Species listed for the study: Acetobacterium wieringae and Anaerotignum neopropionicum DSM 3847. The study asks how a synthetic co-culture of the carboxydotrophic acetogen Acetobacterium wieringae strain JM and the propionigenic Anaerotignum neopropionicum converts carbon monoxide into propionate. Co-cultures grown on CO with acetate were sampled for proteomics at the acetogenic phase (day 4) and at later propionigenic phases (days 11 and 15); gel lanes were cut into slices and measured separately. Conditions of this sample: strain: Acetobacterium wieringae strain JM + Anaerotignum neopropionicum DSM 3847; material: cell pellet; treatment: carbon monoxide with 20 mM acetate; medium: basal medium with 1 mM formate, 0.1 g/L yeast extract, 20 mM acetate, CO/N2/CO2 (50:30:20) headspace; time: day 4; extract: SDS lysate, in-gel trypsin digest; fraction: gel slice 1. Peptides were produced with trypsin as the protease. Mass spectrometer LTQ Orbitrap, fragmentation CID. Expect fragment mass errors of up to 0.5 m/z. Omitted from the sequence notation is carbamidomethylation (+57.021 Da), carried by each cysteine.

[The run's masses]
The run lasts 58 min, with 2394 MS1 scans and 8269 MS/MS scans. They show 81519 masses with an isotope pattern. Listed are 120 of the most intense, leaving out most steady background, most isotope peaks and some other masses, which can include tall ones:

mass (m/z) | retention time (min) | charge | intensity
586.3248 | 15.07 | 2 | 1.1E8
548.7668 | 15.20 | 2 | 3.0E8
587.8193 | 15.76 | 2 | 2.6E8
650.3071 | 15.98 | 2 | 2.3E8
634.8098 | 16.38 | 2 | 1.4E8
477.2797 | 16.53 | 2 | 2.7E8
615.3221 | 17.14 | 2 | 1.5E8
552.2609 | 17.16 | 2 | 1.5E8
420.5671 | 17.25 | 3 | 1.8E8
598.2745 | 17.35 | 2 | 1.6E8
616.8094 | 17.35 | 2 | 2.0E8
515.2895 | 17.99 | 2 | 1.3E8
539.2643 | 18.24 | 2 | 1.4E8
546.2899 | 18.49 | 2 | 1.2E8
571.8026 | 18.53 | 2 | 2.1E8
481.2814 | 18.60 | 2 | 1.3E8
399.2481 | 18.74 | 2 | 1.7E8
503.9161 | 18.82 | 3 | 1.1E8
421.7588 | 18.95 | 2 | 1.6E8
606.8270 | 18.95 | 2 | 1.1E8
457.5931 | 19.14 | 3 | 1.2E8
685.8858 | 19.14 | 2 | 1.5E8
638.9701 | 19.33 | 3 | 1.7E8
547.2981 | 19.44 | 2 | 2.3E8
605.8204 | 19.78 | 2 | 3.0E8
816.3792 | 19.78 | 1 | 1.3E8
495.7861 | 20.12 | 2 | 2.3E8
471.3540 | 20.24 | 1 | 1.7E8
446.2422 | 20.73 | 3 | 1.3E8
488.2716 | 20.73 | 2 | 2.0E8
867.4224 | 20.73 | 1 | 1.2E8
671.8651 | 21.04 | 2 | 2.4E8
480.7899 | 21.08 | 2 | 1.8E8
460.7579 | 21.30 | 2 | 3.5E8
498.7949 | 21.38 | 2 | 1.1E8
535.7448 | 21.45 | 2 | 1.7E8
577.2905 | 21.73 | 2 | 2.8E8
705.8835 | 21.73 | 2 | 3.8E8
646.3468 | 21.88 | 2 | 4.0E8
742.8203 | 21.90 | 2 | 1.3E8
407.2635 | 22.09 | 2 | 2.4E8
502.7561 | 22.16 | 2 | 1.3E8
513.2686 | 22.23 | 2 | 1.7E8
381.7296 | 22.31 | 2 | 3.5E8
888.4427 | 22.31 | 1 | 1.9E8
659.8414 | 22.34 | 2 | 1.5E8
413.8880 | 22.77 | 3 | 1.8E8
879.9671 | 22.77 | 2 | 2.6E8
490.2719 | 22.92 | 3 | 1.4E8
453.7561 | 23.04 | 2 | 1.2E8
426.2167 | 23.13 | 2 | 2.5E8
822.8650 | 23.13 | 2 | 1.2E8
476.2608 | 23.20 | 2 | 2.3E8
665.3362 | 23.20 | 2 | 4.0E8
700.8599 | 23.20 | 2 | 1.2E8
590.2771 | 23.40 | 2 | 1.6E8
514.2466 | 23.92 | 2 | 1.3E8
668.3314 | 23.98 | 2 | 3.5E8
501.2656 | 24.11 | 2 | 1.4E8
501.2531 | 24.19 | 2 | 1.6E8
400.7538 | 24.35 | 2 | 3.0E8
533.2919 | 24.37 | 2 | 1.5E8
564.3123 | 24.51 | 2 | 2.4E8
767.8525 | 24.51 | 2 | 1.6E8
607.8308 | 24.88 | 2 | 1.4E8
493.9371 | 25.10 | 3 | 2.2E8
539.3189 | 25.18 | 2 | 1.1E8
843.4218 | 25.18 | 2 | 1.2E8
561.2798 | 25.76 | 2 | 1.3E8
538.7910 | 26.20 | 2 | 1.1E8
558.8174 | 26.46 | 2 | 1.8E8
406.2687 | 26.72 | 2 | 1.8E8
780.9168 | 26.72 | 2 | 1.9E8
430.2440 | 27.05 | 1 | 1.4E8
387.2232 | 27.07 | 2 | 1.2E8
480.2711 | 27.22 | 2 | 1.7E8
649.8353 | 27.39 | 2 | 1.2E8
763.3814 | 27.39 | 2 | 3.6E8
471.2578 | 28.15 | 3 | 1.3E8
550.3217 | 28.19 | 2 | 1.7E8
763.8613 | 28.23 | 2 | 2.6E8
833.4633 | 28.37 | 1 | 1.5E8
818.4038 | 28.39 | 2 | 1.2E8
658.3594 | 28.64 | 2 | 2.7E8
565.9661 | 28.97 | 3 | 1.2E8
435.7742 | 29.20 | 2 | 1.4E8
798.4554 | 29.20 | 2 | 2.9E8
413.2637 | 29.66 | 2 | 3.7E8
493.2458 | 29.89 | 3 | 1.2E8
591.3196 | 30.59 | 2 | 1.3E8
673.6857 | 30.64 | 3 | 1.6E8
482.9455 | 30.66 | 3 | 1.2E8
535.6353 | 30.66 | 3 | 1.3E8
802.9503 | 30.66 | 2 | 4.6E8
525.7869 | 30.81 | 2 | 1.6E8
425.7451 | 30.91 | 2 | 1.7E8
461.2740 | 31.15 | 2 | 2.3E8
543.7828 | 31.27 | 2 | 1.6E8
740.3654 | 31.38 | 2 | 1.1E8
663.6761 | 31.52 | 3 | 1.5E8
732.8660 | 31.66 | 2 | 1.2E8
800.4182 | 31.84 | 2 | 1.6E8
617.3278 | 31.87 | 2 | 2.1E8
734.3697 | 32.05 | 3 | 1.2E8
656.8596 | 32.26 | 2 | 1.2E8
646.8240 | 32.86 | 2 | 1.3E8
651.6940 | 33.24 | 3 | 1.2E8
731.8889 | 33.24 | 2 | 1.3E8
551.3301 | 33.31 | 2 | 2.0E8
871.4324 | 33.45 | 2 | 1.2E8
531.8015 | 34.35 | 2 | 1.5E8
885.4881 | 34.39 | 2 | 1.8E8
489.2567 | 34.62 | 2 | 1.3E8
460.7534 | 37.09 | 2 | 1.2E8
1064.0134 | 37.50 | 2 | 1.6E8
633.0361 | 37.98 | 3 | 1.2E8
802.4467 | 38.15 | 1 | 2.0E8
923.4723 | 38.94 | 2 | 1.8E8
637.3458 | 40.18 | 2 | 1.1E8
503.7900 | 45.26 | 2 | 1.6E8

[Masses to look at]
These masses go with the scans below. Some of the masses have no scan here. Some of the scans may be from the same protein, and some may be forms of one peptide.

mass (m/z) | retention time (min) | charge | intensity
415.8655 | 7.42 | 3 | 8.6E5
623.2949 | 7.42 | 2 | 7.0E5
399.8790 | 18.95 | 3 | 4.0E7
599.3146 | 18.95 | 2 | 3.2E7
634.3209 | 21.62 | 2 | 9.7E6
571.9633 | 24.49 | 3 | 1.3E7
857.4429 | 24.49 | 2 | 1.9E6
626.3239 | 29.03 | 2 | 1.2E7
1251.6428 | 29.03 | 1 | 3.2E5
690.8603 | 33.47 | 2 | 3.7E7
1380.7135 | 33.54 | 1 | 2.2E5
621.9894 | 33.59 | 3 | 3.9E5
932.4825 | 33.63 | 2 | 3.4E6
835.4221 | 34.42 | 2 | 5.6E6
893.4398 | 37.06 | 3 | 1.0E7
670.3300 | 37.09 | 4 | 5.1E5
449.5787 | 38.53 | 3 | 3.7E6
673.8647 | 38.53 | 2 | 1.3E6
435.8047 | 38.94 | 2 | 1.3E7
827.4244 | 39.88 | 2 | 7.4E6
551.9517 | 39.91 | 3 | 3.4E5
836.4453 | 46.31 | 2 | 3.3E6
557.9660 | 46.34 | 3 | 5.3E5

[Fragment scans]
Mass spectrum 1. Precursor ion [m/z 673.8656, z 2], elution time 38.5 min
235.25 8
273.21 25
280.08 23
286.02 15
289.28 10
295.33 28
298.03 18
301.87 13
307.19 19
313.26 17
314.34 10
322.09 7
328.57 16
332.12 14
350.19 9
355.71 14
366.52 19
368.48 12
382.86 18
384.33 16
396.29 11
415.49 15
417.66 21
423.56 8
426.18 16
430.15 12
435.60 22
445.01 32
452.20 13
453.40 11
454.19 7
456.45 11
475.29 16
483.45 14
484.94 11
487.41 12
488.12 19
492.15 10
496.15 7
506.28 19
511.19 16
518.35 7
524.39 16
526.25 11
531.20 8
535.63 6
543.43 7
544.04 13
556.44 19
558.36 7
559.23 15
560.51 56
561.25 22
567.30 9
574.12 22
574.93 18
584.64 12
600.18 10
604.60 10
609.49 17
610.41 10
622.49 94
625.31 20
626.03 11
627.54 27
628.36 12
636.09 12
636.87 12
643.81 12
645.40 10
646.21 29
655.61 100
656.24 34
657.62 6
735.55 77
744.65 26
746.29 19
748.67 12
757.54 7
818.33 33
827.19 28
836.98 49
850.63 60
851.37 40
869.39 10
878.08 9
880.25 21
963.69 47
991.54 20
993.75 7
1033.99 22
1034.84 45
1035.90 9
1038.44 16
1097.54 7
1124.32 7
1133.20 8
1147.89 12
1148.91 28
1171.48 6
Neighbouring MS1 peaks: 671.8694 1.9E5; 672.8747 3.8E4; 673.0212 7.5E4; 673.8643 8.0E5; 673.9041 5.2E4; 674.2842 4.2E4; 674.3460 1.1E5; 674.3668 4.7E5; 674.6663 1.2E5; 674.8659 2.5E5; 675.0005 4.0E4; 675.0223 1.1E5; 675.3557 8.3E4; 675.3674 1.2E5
Possible sequences:
1) AQLALDIFHYR (99%)
Source protein: Acetate kinase (ackA, A0A5D0WVR3)
Identified fragments:
ion	m/z
y4	622.49
y5	735.55
y6	850.63
y7	963.69
y8	1034.84
b3-H2O	295.33
b3	313.26
y3	475.29
b4	384.33
y5^2	368.48
y9	1147.89
y8 M+1	1035.90

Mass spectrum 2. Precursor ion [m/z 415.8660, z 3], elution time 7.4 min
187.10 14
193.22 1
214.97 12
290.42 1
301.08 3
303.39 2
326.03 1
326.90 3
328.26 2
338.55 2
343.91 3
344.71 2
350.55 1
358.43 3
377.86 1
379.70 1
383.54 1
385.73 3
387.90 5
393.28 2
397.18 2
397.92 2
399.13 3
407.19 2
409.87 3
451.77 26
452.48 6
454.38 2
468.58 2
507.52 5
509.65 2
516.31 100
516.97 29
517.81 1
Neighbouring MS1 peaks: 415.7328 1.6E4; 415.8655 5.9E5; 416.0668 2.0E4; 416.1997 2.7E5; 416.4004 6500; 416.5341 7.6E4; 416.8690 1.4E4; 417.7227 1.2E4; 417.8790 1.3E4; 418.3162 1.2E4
Possible sequences:
1) DVEGAANNGDKR (90%)
Source protein: Acetate kinase (ackA, A0A5D0WVR3)
Identified fragments:
ion	m/z
y10^2	516.31
y9^2	451.77
a2	187.10
b2	214.97

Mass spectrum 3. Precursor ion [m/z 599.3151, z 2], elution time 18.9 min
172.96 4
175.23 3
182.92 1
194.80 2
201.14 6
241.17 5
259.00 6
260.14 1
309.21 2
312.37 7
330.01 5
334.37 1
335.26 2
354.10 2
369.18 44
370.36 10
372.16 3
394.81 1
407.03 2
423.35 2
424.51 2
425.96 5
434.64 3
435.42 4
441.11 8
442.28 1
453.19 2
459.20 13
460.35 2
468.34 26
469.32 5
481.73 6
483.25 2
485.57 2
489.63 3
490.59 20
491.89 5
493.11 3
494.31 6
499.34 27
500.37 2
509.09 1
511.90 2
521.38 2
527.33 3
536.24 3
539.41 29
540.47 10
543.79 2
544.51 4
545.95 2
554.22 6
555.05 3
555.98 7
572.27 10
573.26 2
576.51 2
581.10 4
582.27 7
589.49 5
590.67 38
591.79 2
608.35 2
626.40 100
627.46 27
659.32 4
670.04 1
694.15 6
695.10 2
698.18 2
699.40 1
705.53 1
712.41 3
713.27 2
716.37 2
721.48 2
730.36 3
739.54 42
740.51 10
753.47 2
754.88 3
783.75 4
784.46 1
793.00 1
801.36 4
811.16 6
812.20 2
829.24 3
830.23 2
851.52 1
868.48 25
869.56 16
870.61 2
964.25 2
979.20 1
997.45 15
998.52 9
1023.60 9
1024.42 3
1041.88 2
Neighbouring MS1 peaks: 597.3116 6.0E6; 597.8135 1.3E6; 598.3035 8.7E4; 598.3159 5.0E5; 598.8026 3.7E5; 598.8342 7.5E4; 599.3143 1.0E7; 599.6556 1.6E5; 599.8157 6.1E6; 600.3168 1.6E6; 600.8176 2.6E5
Possible sequences:
1) SLEEISAVGHR (99%)
Source protein: Acetate kinase (ackA, A0A5D0WVR3)
Identified fragments:
ion	m/z
y6	626.40
y3	369.18
y7	739.54
prec-H2O^2	590.67
y5	539.41
y6 M+1	627.46
y9^2	499.34
y4	468.34
y8	868.48
y9-H2O^2	490.59
y8 M+1	869.56
y9	997.45
b4	459.20
y5 M+1	540.47
b5	572.27
y7 M+1	740.51
y3 M+1	370.36
b10	1023.60
y9 M+1	998.52
b4-H2O	441.11
b2	201.14
y4 M+1	469.32
b6	659.32
b7	730.36
b10 M+1	1024.42
y1	175.23
b7-H2O	712.41
b4 M+1	460.35
b5 M+1	573.26
b4-H2O M+1	442.28

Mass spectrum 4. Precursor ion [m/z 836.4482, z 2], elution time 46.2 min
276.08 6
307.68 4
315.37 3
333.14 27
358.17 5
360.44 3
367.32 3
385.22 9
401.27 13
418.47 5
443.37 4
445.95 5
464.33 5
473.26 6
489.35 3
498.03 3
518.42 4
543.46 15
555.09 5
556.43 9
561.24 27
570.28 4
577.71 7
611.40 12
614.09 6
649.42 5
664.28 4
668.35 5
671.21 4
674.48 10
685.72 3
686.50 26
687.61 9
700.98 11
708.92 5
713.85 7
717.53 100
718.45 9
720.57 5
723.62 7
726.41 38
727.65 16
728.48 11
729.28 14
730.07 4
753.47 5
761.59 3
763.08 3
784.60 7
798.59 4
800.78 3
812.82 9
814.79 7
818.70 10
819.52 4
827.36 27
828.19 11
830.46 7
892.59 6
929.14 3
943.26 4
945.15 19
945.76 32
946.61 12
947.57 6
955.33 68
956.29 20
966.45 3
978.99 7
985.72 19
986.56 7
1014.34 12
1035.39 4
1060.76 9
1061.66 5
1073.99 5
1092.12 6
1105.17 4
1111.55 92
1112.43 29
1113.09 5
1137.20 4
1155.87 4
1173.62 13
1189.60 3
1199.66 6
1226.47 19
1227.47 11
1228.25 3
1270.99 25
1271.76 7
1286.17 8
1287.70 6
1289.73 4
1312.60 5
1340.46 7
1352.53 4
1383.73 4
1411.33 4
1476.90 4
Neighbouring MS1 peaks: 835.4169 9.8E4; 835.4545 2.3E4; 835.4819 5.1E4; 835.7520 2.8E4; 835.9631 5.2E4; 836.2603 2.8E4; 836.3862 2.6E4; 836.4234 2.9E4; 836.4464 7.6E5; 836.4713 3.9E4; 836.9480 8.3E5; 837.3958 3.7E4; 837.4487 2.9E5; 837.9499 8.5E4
Possible sequences:
1) CGDIDPAIIPFLVNK (99%)
Source protein: Acetate kinase (ackA, A0A5D0WVR3)
Identified fragments:
ion	m/z
y6	717.53
y10	1111.55
b9	955.33
y10 M+1	1112.43
b5	561.24
prec-H2O^2	827.36
b3	333.14
b9 M+1	956.29
y11	1226.47
b7	729.28
y9	1014.34
y11 M+1	1227.47
y6 M+1	718.45
y10^2	556.43
y7	830.46
y4	473.26
b11	1199.66
b12	1312.60

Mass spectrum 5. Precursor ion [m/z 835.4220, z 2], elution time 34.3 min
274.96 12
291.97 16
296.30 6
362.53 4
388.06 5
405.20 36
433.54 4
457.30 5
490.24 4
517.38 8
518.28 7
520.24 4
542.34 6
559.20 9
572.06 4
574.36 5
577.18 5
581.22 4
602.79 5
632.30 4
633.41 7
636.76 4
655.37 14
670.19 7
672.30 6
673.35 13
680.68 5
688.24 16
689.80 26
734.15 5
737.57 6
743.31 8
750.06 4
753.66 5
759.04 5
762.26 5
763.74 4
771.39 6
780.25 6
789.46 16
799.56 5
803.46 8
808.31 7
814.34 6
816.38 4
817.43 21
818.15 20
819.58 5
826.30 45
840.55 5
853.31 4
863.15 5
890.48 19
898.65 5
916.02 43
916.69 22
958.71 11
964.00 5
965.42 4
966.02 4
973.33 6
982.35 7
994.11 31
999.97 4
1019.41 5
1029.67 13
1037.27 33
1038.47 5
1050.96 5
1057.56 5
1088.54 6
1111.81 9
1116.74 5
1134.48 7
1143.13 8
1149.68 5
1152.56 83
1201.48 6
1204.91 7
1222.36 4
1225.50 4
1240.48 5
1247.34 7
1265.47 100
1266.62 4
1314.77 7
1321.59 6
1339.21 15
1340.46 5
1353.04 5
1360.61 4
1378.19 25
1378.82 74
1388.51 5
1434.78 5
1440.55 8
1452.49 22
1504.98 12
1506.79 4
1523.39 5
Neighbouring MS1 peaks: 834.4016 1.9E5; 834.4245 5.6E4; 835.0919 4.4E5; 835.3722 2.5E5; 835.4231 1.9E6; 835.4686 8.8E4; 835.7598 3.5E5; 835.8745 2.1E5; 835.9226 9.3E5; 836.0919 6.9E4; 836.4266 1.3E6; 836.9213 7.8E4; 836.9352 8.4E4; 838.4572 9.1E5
Possible sequences:
1) YQLLDM[+15.9949]TTEEVLAK (99%)
Source protein: Acetate kinase (ackA, A0A5D0WVR3)
Identified fragments:
ion	m/z
y11	1265.47
y10	1152.56
y12	1378.82
prec-H2O^2	826.30
b3	405.20
y9	1037.27
y12^2	689.80
b12	1452.49
y8	890.48
y6	688.24
b2	291.97
y7	789.46
b2-NH3	274.96
y5	559.20
y10-H2O	1134.48
b8	982.35
y6-H2O	670.19
b6	780.25
b11-H2O	1321.59
y9-H2O	1019.41
b6-H2O	762.26
b10	1240.48
b3-NH3	388.06
y11 M+1	1266.62
b10-H2O	1222.36
a4	490.24
y12-H2O	1360.61
b8-NH3	965.42

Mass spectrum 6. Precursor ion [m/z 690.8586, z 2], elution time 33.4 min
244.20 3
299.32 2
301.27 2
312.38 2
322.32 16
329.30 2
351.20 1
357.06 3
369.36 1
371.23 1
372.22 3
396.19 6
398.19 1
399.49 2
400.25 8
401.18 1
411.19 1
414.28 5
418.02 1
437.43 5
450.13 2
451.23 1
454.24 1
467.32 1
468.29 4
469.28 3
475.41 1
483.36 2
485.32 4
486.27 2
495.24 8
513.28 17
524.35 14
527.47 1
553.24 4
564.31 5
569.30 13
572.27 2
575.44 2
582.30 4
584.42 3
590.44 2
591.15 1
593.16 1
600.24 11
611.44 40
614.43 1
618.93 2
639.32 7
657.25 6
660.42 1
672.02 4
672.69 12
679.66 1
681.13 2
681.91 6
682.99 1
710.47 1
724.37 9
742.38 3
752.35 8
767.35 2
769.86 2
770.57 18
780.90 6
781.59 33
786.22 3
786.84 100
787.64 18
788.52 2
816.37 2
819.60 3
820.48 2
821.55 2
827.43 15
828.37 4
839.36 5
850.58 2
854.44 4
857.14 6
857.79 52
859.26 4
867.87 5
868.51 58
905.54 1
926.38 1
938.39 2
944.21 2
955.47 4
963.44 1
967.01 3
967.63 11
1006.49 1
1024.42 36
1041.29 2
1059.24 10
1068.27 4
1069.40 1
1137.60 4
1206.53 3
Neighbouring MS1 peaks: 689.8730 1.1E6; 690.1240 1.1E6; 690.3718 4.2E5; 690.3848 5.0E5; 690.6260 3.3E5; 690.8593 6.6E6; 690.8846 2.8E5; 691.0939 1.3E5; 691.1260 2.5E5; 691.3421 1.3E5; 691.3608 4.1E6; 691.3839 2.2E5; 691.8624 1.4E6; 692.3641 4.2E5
Possible sequences:
1) SGVLGVSGISSDFR (99%)
Source protein: Acetate kinase (ackA, A0A5D0WVR3)
Identified fragments:
ion	m/z
y8	868.51
b10	857.79
y5	611.44
y10	1024.42
y7	781.59
b9	770.57
b6	513.28
y2	322.32
y4	524.35
y11^2	569.30
b7	600.24
y9	967.63
y6	724.37
b9-H2O	752.35
b6-H2O	495.24
b5-H2O	396.19
b5	414.28
y3	437.43
y11	1137.60
b7-H2O	582.30
a6	485.32
b3	244.20
y8-H2O	850.58

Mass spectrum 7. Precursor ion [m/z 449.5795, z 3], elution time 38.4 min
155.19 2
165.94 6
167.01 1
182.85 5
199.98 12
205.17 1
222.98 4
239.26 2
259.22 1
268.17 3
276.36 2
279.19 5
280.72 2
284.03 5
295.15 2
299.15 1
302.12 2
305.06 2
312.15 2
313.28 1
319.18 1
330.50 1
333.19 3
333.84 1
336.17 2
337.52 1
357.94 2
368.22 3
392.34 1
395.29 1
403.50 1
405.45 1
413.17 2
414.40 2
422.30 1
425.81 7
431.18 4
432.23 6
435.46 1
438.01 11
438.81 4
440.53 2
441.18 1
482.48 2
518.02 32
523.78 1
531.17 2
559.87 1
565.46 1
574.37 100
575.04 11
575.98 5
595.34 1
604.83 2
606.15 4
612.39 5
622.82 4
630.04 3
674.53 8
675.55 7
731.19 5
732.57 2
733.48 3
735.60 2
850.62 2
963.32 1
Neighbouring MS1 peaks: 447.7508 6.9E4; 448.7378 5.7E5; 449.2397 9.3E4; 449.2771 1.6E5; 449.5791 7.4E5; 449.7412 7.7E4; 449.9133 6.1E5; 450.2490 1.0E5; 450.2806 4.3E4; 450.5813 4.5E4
Possible sequences:
1) AQLALDIFHYR (99%)
Source protein: Acetate kinase (ackA, A0A5D0WVR3)
Identified fragments:
ion	m/z
y9^2	574.37
y8^2	518.02
b2	199.98
y6^2	425.81
b6	612.39
y5^2	368.22

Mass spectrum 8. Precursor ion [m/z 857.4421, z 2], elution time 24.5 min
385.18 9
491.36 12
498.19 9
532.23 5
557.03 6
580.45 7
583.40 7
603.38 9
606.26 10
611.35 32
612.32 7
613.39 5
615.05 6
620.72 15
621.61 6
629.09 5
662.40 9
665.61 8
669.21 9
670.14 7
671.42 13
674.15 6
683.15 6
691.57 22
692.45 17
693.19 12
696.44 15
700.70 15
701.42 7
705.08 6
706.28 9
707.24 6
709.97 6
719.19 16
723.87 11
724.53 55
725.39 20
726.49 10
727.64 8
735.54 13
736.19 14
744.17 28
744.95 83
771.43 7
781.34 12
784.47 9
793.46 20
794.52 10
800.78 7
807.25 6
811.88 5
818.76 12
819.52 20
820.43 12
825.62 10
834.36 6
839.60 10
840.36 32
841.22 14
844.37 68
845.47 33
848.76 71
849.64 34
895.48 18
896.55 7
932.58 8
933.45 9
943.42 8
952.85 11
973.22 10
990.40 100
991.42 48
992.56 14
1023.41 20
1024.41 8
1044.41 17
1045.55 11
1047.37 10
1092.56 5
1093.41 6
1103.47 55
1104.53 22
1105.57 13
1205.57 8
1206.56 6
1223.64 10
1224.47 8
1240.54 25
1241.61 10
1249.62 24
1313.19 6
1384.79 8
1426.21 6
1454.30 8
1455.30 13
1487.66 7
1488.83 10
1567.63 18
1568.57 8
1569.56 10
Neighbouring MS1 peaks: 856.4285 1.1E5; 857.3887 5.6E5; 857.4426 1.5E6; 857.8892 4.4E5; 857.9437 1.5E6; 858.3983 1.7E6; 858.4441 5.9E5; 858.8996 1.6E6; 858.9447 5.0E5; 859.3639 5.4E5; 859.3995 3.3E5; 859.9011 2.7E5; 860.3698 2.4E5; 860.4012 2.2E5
Possible sequences:
1) LISCHLGNGASLCAIK (99%)
Source protein: Acetate kinase (ackA, A0A5D0WVR3)
Identified fragments:
ion	m/z
y10	990.40
prec-H2O^2	848.76
y11	1103.47
b6	724.53
y10 M+1	991.42
b5	611.35
y12	1240.54
y11 M+1	1104.53
b6 M+1	725.39
b10	1023.41
y8	819.52
b8	895.48
b15	1567.63
y12^2	620.72
a6	696.44
y4	491.36
b7	781.34
y8 M+1	820.43
b12	1223.64
y12 M+1	1241.61
y9	933.45
b6-H2O	706.28
b10 M+1	1024.41
b12-H2O	1205.57
b15 M+1	1568.57
b12 M+1	1224.47
y15^2	800.78
b8 M+1	896.55
b5 M+1	612.32
y14	1487.66
a5	583.40
b11-NH3	1093.41
b11-H2O	1092.56

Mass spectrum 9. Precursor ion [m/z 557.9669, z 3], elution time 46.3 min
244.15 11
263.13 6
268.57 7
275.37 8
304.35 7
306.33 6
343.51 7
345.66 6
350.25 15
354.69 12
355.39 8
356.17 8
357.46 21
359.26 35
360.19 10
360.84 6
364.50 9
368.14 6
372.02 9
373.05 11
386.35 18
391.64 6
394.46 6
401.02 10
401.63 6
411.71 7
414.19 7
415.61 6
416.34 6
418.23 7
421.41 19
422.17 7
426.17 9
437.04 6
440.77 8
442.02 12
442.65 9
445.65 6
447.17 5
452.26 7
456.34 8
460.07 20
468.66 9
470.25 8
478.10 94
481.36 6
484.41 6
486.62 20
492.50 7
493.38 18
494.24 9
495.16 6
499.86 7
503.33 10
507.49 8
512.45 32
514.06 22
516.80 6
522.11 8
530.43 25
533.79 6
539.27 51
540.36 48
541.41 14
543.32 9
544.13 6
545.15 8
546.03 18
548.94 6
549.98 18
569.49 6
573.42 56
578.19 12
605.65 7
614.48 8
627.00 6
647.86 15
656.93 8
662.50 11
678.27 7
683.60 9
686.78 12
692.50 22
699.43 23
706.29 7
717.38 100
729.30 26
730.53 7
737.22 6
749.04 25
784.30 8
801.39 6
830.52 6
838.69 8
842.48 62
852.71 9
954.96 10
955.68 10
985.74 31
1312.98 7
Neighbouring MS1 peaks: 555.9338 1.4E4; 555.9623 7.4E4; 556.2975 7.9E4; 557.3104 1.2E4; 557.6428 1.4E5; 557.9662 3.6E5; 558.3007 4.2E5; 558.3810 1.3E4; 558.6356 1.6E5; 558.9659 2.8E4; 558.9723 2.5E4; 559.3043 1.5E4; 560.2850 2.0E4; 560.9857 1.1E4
Same neutral mass as scan 4, in a different charge state and at about the same time. The peaks in common include that scan's b7, y6 and y7.
Possible sequences:
1) CGDIDPAIIPFLVNK (90%)
Source protein: Acetate kinase (ackA, A0A5D0WVR3)
Identified fragments:
ion	m/z
y6	717.38
b9^2	478.10
b8	842.48
y6^2	359.26
b7	729.30
y6-H2O	699.43
b12-H2O^2	647.86
y2-NH3	244.15
b12^2	656.93
y4-NH3	456.34
y7	830.52

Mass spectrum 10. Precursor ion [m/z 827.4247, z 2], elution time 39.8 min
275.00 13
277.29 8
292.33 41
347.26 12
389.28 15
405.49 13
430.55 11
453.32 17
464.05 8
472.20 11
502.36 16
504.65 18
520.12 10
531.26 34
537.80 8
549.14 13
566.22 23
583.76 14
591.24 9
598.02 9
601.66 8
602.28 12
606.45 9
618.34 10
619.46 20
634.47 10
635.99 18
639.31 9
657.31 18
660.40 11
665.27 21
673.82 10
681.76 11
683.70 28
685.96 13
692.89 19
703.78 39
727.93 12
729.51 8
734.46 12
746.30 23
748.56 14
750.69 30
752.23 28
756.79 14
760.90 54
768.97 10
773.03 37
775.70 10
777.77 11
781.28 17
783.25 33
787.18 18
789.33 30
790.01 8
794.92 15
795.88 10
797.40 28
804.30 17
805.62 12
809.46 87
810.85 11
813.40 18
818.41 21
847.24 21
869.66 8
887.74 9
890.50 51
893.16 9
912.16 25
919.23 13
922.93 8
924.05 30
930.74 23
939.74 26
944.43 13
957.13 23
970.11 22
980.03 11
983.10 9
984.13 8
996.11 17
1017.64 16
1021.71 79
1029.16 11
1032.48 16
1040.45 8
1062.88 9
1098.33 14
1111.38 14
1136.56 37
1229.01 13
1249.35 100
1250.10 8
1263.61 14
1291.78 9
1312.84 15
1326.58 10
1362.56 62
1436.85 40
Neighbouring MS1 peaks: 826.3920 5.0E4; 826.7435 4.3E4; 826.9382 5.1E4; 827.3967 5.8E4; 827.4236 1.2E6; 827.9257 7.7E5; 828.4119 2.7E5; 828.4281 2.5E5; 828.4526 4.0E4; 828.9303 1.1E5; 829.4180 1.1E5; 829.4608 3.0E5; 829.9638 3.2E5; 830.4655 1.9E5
Against scan 5, the neutral mass is about 15.99 Da lighter. The peaks in common include that scan's b2, y7 and y8. Moved by the same mass: that scan's b12 to 1436.85, y9 to 1021.71, y10 to 1136.56, y11 to 1249.35, y12 to 1362.56.
Possible sequences:
1) YQLLDMTTEEVLAK (99%)
Source protein: Acetate kinase (ackA, A0A5D0WVR3)
Identified fragments:
ion	m/z
y11	1249.35
y9	1021.71
y12	1362.56
y8	890.50
b2	292.33
b12	1436.85
y10	1136.56
y7	789.33
prec-H2O^2	818.41
b2-NH3	275.00

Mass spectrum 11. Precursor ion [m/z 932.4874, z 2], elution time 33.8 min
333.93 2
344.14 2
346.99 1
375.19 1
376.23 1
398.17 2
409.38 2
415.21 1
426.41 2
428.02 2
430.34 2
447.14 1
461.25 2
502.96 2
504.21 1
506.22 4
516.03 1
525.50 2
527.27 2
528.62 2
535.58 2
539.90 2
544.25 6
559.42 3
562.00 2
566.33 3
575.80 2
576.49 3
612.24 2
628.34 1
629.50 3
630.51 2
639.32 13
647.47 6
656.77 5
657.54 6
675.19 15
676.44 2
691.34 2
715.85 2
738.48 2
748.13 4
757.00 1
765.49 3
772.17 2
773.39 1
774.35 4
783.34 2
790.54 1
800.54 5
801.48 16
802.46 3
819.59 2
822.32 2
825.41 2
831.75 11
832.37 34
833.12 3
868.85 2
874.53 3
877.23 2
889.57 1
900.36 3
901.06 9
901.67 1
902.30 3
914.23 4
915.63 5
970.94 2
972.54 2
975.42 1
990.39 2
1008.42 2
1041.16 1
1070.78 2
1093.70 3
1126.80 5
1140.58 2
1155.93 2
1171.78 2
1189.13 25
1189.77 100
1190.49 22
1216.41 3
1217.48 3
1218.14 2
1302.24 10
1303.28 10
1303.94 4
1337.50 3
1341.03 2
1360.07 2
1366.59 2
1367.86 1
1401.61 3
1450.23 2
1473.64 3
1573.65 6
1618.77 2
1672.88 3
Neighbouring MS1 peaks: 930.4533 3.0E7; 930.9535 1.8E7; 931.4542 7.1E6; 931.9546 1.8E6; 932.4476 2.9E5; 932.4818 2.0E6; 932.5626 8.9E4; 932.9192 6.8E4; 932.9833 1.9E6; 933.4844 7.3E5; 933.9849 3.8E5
Possible sequences:
1) TTIM[+15.9949]VIPTNEELM[+15.9949]IAR (98%)
Source protein: Acetate kinase (ackA, A0A5D0WVR3)
Identified fragments:
ion	m/z
y10	1189.77
b6	675.19
y14^2	831.75
y11	1302.24
b5-H2O	544.25
y4	506.22
y6	748.13
y12	1401.61
y7	877.23

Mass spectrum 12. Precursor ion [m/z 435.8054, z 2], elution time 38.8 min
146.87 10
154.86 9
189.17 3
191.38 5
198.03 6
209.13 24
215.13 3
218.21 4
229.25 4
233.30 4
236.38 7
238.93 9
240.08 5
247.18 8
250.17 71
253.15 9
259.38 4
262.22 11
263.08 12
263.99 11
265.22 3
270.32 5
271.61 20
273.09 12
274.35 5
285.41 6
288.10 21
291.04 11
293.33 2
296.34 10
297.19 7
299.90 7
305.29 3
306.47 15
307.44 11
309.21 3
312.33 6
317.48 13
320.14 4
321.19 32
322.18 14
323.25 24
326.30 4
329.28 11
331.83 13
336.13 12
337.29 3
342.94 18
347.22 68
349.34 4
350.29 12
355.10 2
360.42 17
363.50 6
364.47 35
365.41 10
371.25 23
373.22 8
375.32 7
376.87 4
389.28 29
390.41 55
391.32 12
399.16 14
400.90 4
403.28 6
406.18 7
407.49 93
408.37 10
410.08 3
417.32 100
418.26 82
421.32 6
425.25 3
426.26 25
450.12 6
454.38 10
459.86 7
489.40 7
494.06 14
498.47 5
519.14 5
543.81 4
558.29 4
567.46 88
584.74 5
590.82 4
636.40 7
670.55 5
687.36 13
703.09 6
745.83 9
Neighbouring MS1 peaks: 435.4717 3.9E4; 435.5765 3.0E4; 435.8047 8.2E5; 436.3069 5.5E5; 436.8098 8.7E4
Possible sequences: not identified

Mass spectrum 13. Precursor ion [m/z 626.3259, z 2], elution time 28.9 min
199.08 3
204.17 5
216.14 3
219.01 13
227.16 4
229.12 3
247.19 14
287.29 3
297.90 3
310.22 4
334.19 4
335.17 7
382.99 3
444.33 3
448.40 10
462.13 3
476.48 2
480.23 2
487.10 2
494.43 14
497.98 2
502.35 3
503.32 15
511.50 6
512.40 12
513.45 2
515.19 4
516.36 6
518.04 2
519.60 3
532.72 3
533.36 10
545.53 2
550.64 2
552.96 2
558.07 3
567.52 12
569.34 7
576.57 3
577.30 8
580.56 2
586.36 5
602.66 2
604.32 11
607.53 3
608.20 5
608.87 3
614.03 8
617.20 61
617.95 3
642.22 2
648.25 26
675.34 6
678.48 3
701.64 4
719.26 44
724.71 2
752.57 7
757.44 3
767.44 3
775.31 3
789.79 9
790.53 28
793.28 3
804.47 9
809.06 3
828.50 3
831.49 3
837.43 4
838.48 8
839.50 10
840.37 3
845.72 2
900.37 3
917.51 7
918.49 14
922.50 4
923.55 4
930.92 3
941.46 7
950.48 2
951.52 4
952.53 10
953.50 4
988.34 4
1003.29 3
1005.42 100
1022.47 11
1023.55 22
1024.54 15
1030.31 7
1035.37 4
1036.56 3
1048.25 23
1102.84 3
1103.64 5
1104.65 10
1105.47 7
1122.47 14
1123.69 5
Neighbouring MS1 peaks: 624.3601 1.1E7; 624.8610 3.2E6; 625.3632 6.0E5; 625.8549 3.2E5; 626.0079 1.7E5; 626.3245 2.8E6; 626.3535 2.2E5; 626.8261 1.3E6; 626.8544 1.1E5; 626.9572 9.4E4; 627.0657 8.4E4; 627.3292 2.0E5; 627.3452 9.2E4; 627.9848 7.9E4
Possible sequences:
1) FVSQAAAELMGK (99%)
Source protein: Acetate kinase (ackA, A0A5D0WVR3)
Identified fragments:
ion	m/z
y10	1005.42
prec-H2O^2	617.20
y7	719.26
y8	790.53
y6	648.25
y10^2	503.32
y10-H2O^2	494.43
y9	918.49
b2	247.19
a2	219.01
b6	604.32
y11	1104.65
y4	448.40
b5	533.36
b8	804.47
y5	577.30
y3	335.17
b9	917.51
b7	675.34
b5-NH3	516.36
y2	204.17
b6-H2O	586.36
b3	334.19
b4-H2O	444.33
b4	462.13
b2-H2O	229.12

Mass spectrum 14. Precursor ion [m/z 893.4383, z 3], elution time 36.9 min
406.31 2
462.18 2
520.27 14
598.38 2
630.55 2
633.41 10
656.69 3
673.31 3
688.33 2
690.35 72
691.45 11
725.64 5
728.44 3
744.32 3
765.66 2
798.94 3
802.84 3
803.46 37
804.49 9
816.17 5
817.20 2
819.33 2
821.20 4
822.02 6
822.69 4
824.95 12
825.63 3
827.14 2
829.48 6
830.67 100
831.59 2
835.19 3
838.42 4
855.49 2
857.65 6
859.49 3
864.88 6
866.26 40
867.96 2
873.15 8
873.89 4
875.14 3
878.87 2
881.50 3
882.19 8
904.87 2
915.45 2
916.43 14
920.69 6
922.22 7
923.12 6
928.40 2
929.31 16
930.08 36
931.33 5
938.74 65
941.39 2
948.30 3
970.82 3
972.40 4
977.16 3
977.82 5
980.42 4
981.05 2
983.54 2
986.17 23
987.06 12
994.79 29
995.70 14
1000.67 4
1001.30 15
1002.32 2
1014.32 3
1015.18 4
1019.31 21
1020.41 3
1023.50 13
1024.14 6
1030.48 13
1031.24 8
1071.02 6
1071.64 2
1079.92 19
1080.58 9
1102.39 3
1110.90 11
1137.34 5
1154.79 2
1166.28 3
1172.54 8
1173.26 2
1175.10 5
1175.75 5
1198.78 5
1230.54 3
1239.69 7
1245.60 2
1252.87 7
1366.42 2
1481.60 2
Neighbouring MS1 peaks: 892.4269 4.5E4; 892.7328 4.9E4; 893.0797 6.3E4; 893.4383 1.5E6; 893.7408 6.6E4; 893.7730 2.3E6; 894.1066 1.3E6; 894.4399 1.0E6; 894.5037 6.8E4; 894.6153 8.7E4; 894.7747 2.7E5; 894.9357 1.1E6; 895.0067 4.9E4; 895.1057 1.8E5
Possible sequences:
1) SLEECSELAPLHNPANLIGINACR (99%)
Source protein: Acetate kinase (ackA, A0A5D0WVR3)
Identified fragments:
ion	m/z
y15^2	830.67
y6	690.35
b17^2	938.74
y16^2	866.26
y7	803.46
b18^2	994.79
b18-H2O^2	986.17
b9	1019.31
b20^2	1079.92
b17-H2O^2	929.31
b9-H2O	1001.30
y4	520.27
y8	916.43
y9	1030.48
b19^2	1023.50
b15^2	824.95
y20^2	1110.90
y6 M+1	691.45
y5	633.41
y7 M+1	804.49
b16^2	882.19
y22^2	1239.69
y11	1198.78
y21^2	1175.10
b9 M+1	1020.41
b8	948.30
b7	835.19
y3	406.31
b9-H2O M+1	1002.32

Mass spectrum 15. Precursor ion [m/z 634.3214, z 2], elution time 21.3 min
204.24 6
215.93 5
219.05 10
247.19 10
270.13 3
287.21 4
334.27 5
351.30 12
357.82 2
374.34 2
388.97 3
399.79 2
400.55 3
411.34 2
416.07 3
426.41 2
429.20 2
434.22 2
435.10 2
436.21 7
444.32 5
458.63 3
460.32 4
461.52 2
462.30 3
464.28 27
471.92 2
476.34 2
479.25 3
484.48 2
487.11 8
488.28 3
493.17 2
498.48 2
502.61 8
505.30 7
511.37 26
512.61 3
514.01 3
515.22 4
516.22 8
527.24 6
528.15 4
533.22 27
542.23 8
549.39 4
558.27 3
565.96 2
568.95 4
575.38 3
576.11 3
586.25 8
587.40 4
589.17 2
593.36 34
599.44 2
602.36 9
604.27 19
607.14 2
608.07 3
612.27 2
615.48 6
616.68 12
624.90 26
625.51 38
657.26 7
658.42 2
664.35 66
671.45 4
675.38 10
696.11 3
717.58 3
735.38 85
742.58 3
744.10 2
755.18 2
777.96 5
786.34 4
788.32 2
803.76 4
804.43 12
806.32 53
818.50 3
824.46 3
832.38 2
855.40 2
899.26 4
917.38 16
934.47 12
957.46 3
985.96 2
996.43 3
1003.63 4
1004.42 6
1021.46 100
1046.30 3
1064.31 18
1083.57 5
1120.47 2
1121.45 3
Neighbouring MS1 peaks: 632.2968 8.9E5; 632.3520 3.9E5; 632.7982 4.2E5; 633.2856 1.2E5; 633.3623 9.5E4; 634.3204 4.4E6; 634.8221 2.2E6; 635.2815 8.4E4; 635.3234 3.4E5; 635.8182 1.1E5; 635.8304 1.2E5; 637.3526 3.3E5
Against scan 13, the neutral mass is about 15.99 Da heavier. Recurring here: scan 13's b2, b3, b4, b5, b6, b7, b8 and y2. Shifted by that mass: that scan's y3 to 351.30, y4 to 464.28, y5 to 593.36, y6 to 664.35, y7 to 735.38.
Possible sequences:
1) FVSQAAAELM[+15.9949]GK (99%)
Source protein: Acetate kinase (ackA, A0A5D0WVR3)
Identified fragments:
ion	m/z
y10	1021.46
y7	735.38
y6	664.35
y8	806.32
prec-H2O^2	625.51
y5	593.36
y4	464.28
b5	533.22
y10^2	511.37
b6	604.27
b9 or y9-NH3	917.38
y3	351.30
b8	804.43
y9	934.47
b2	247.19
a2	219.05
b7	675.38
b6-H2O	586.25
b5-NH3	516.22
a5	505.30
b7-H2O	657.26
y2	204.24
b3	334.27
b4-H2O	444.32
b5-H2O	515.22
b8-H2O	786.34
b4	462.30
b11	1121.45
y5-H2O	575.38

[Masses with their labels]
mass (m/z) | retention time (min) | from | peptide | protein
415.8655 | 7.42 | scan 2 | DVEGAANNGDKR | ackA
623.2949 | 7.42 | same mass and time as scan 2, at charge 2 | DVEGAANNGDKR | ackA
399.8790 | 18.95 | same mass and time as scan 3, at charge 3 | SLEEISAVGHR | ackA
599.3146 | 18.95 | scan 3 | SLEEISAVGHR | ackA
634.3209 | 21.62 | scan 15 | FVSQAAAELM[+15.9949]GK | ackA
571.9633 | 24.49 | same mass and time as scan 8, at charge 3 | LISCHLGNGASLCAIK | ackA
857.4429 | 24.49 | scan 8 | LISCHLGNGASLCAIK | ackA
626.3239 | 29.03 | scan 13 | FVSQAAAELMGK | ackA
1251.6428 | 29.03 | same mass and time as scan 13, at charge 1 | FVSQAAAELMGK | ackA
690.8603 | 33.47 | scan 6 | SGVLGVSGISSDFR | ackA
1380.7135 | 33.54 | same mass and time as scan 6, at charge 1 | SGVLGVSGISSDFR | ackA
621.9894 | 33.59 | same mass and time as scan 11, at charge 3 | TTIM[+15.9949]VIPTNEELM[+15.9949]IAR | ackA
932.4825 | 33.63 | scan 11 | TTIM[+15.9949]VIPTNEELM[+15.9949]IAR | ackA
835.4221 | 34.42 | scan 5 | YQLLDM[+15.9949]TTEEVLAK | ackA
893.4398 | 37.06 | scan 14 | SLEECSELAPLHNPANLIGINACR | ackA
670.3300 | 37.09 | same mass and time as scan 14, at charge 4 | SLEECSELAPLHNPANLIGINACR | ackA
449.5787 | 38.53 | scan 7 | AQLALDIFHYR | ackA
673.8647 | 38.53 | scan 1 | AQLALDIFHYR | ackA
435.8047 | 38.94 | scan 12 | unknown | -
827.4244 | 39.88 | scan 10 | YQLLDMTTEEVLAK | ackA
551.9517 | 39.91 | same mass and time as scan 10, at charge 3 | YQLLDMTTEEVLAK | ackA
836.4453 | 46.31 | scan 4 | CGDIDPAIIPFLVNK | ackA
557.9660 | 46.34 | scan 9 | CGDIDPAIIPFLVNK | ackA

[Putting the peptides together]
- Scans 1, 2, 3, 4, 5, 6, 7, 8, 9, 10, 11, 13, 14 and 15: 10 peptides of Acetate kinase (ackA, A0A5D0WVR3). These scans cover residues 15-28, 81-91, 112-135, 186-197, 204-219, 242-256, 271-307 and 374-389 of its 396 residues.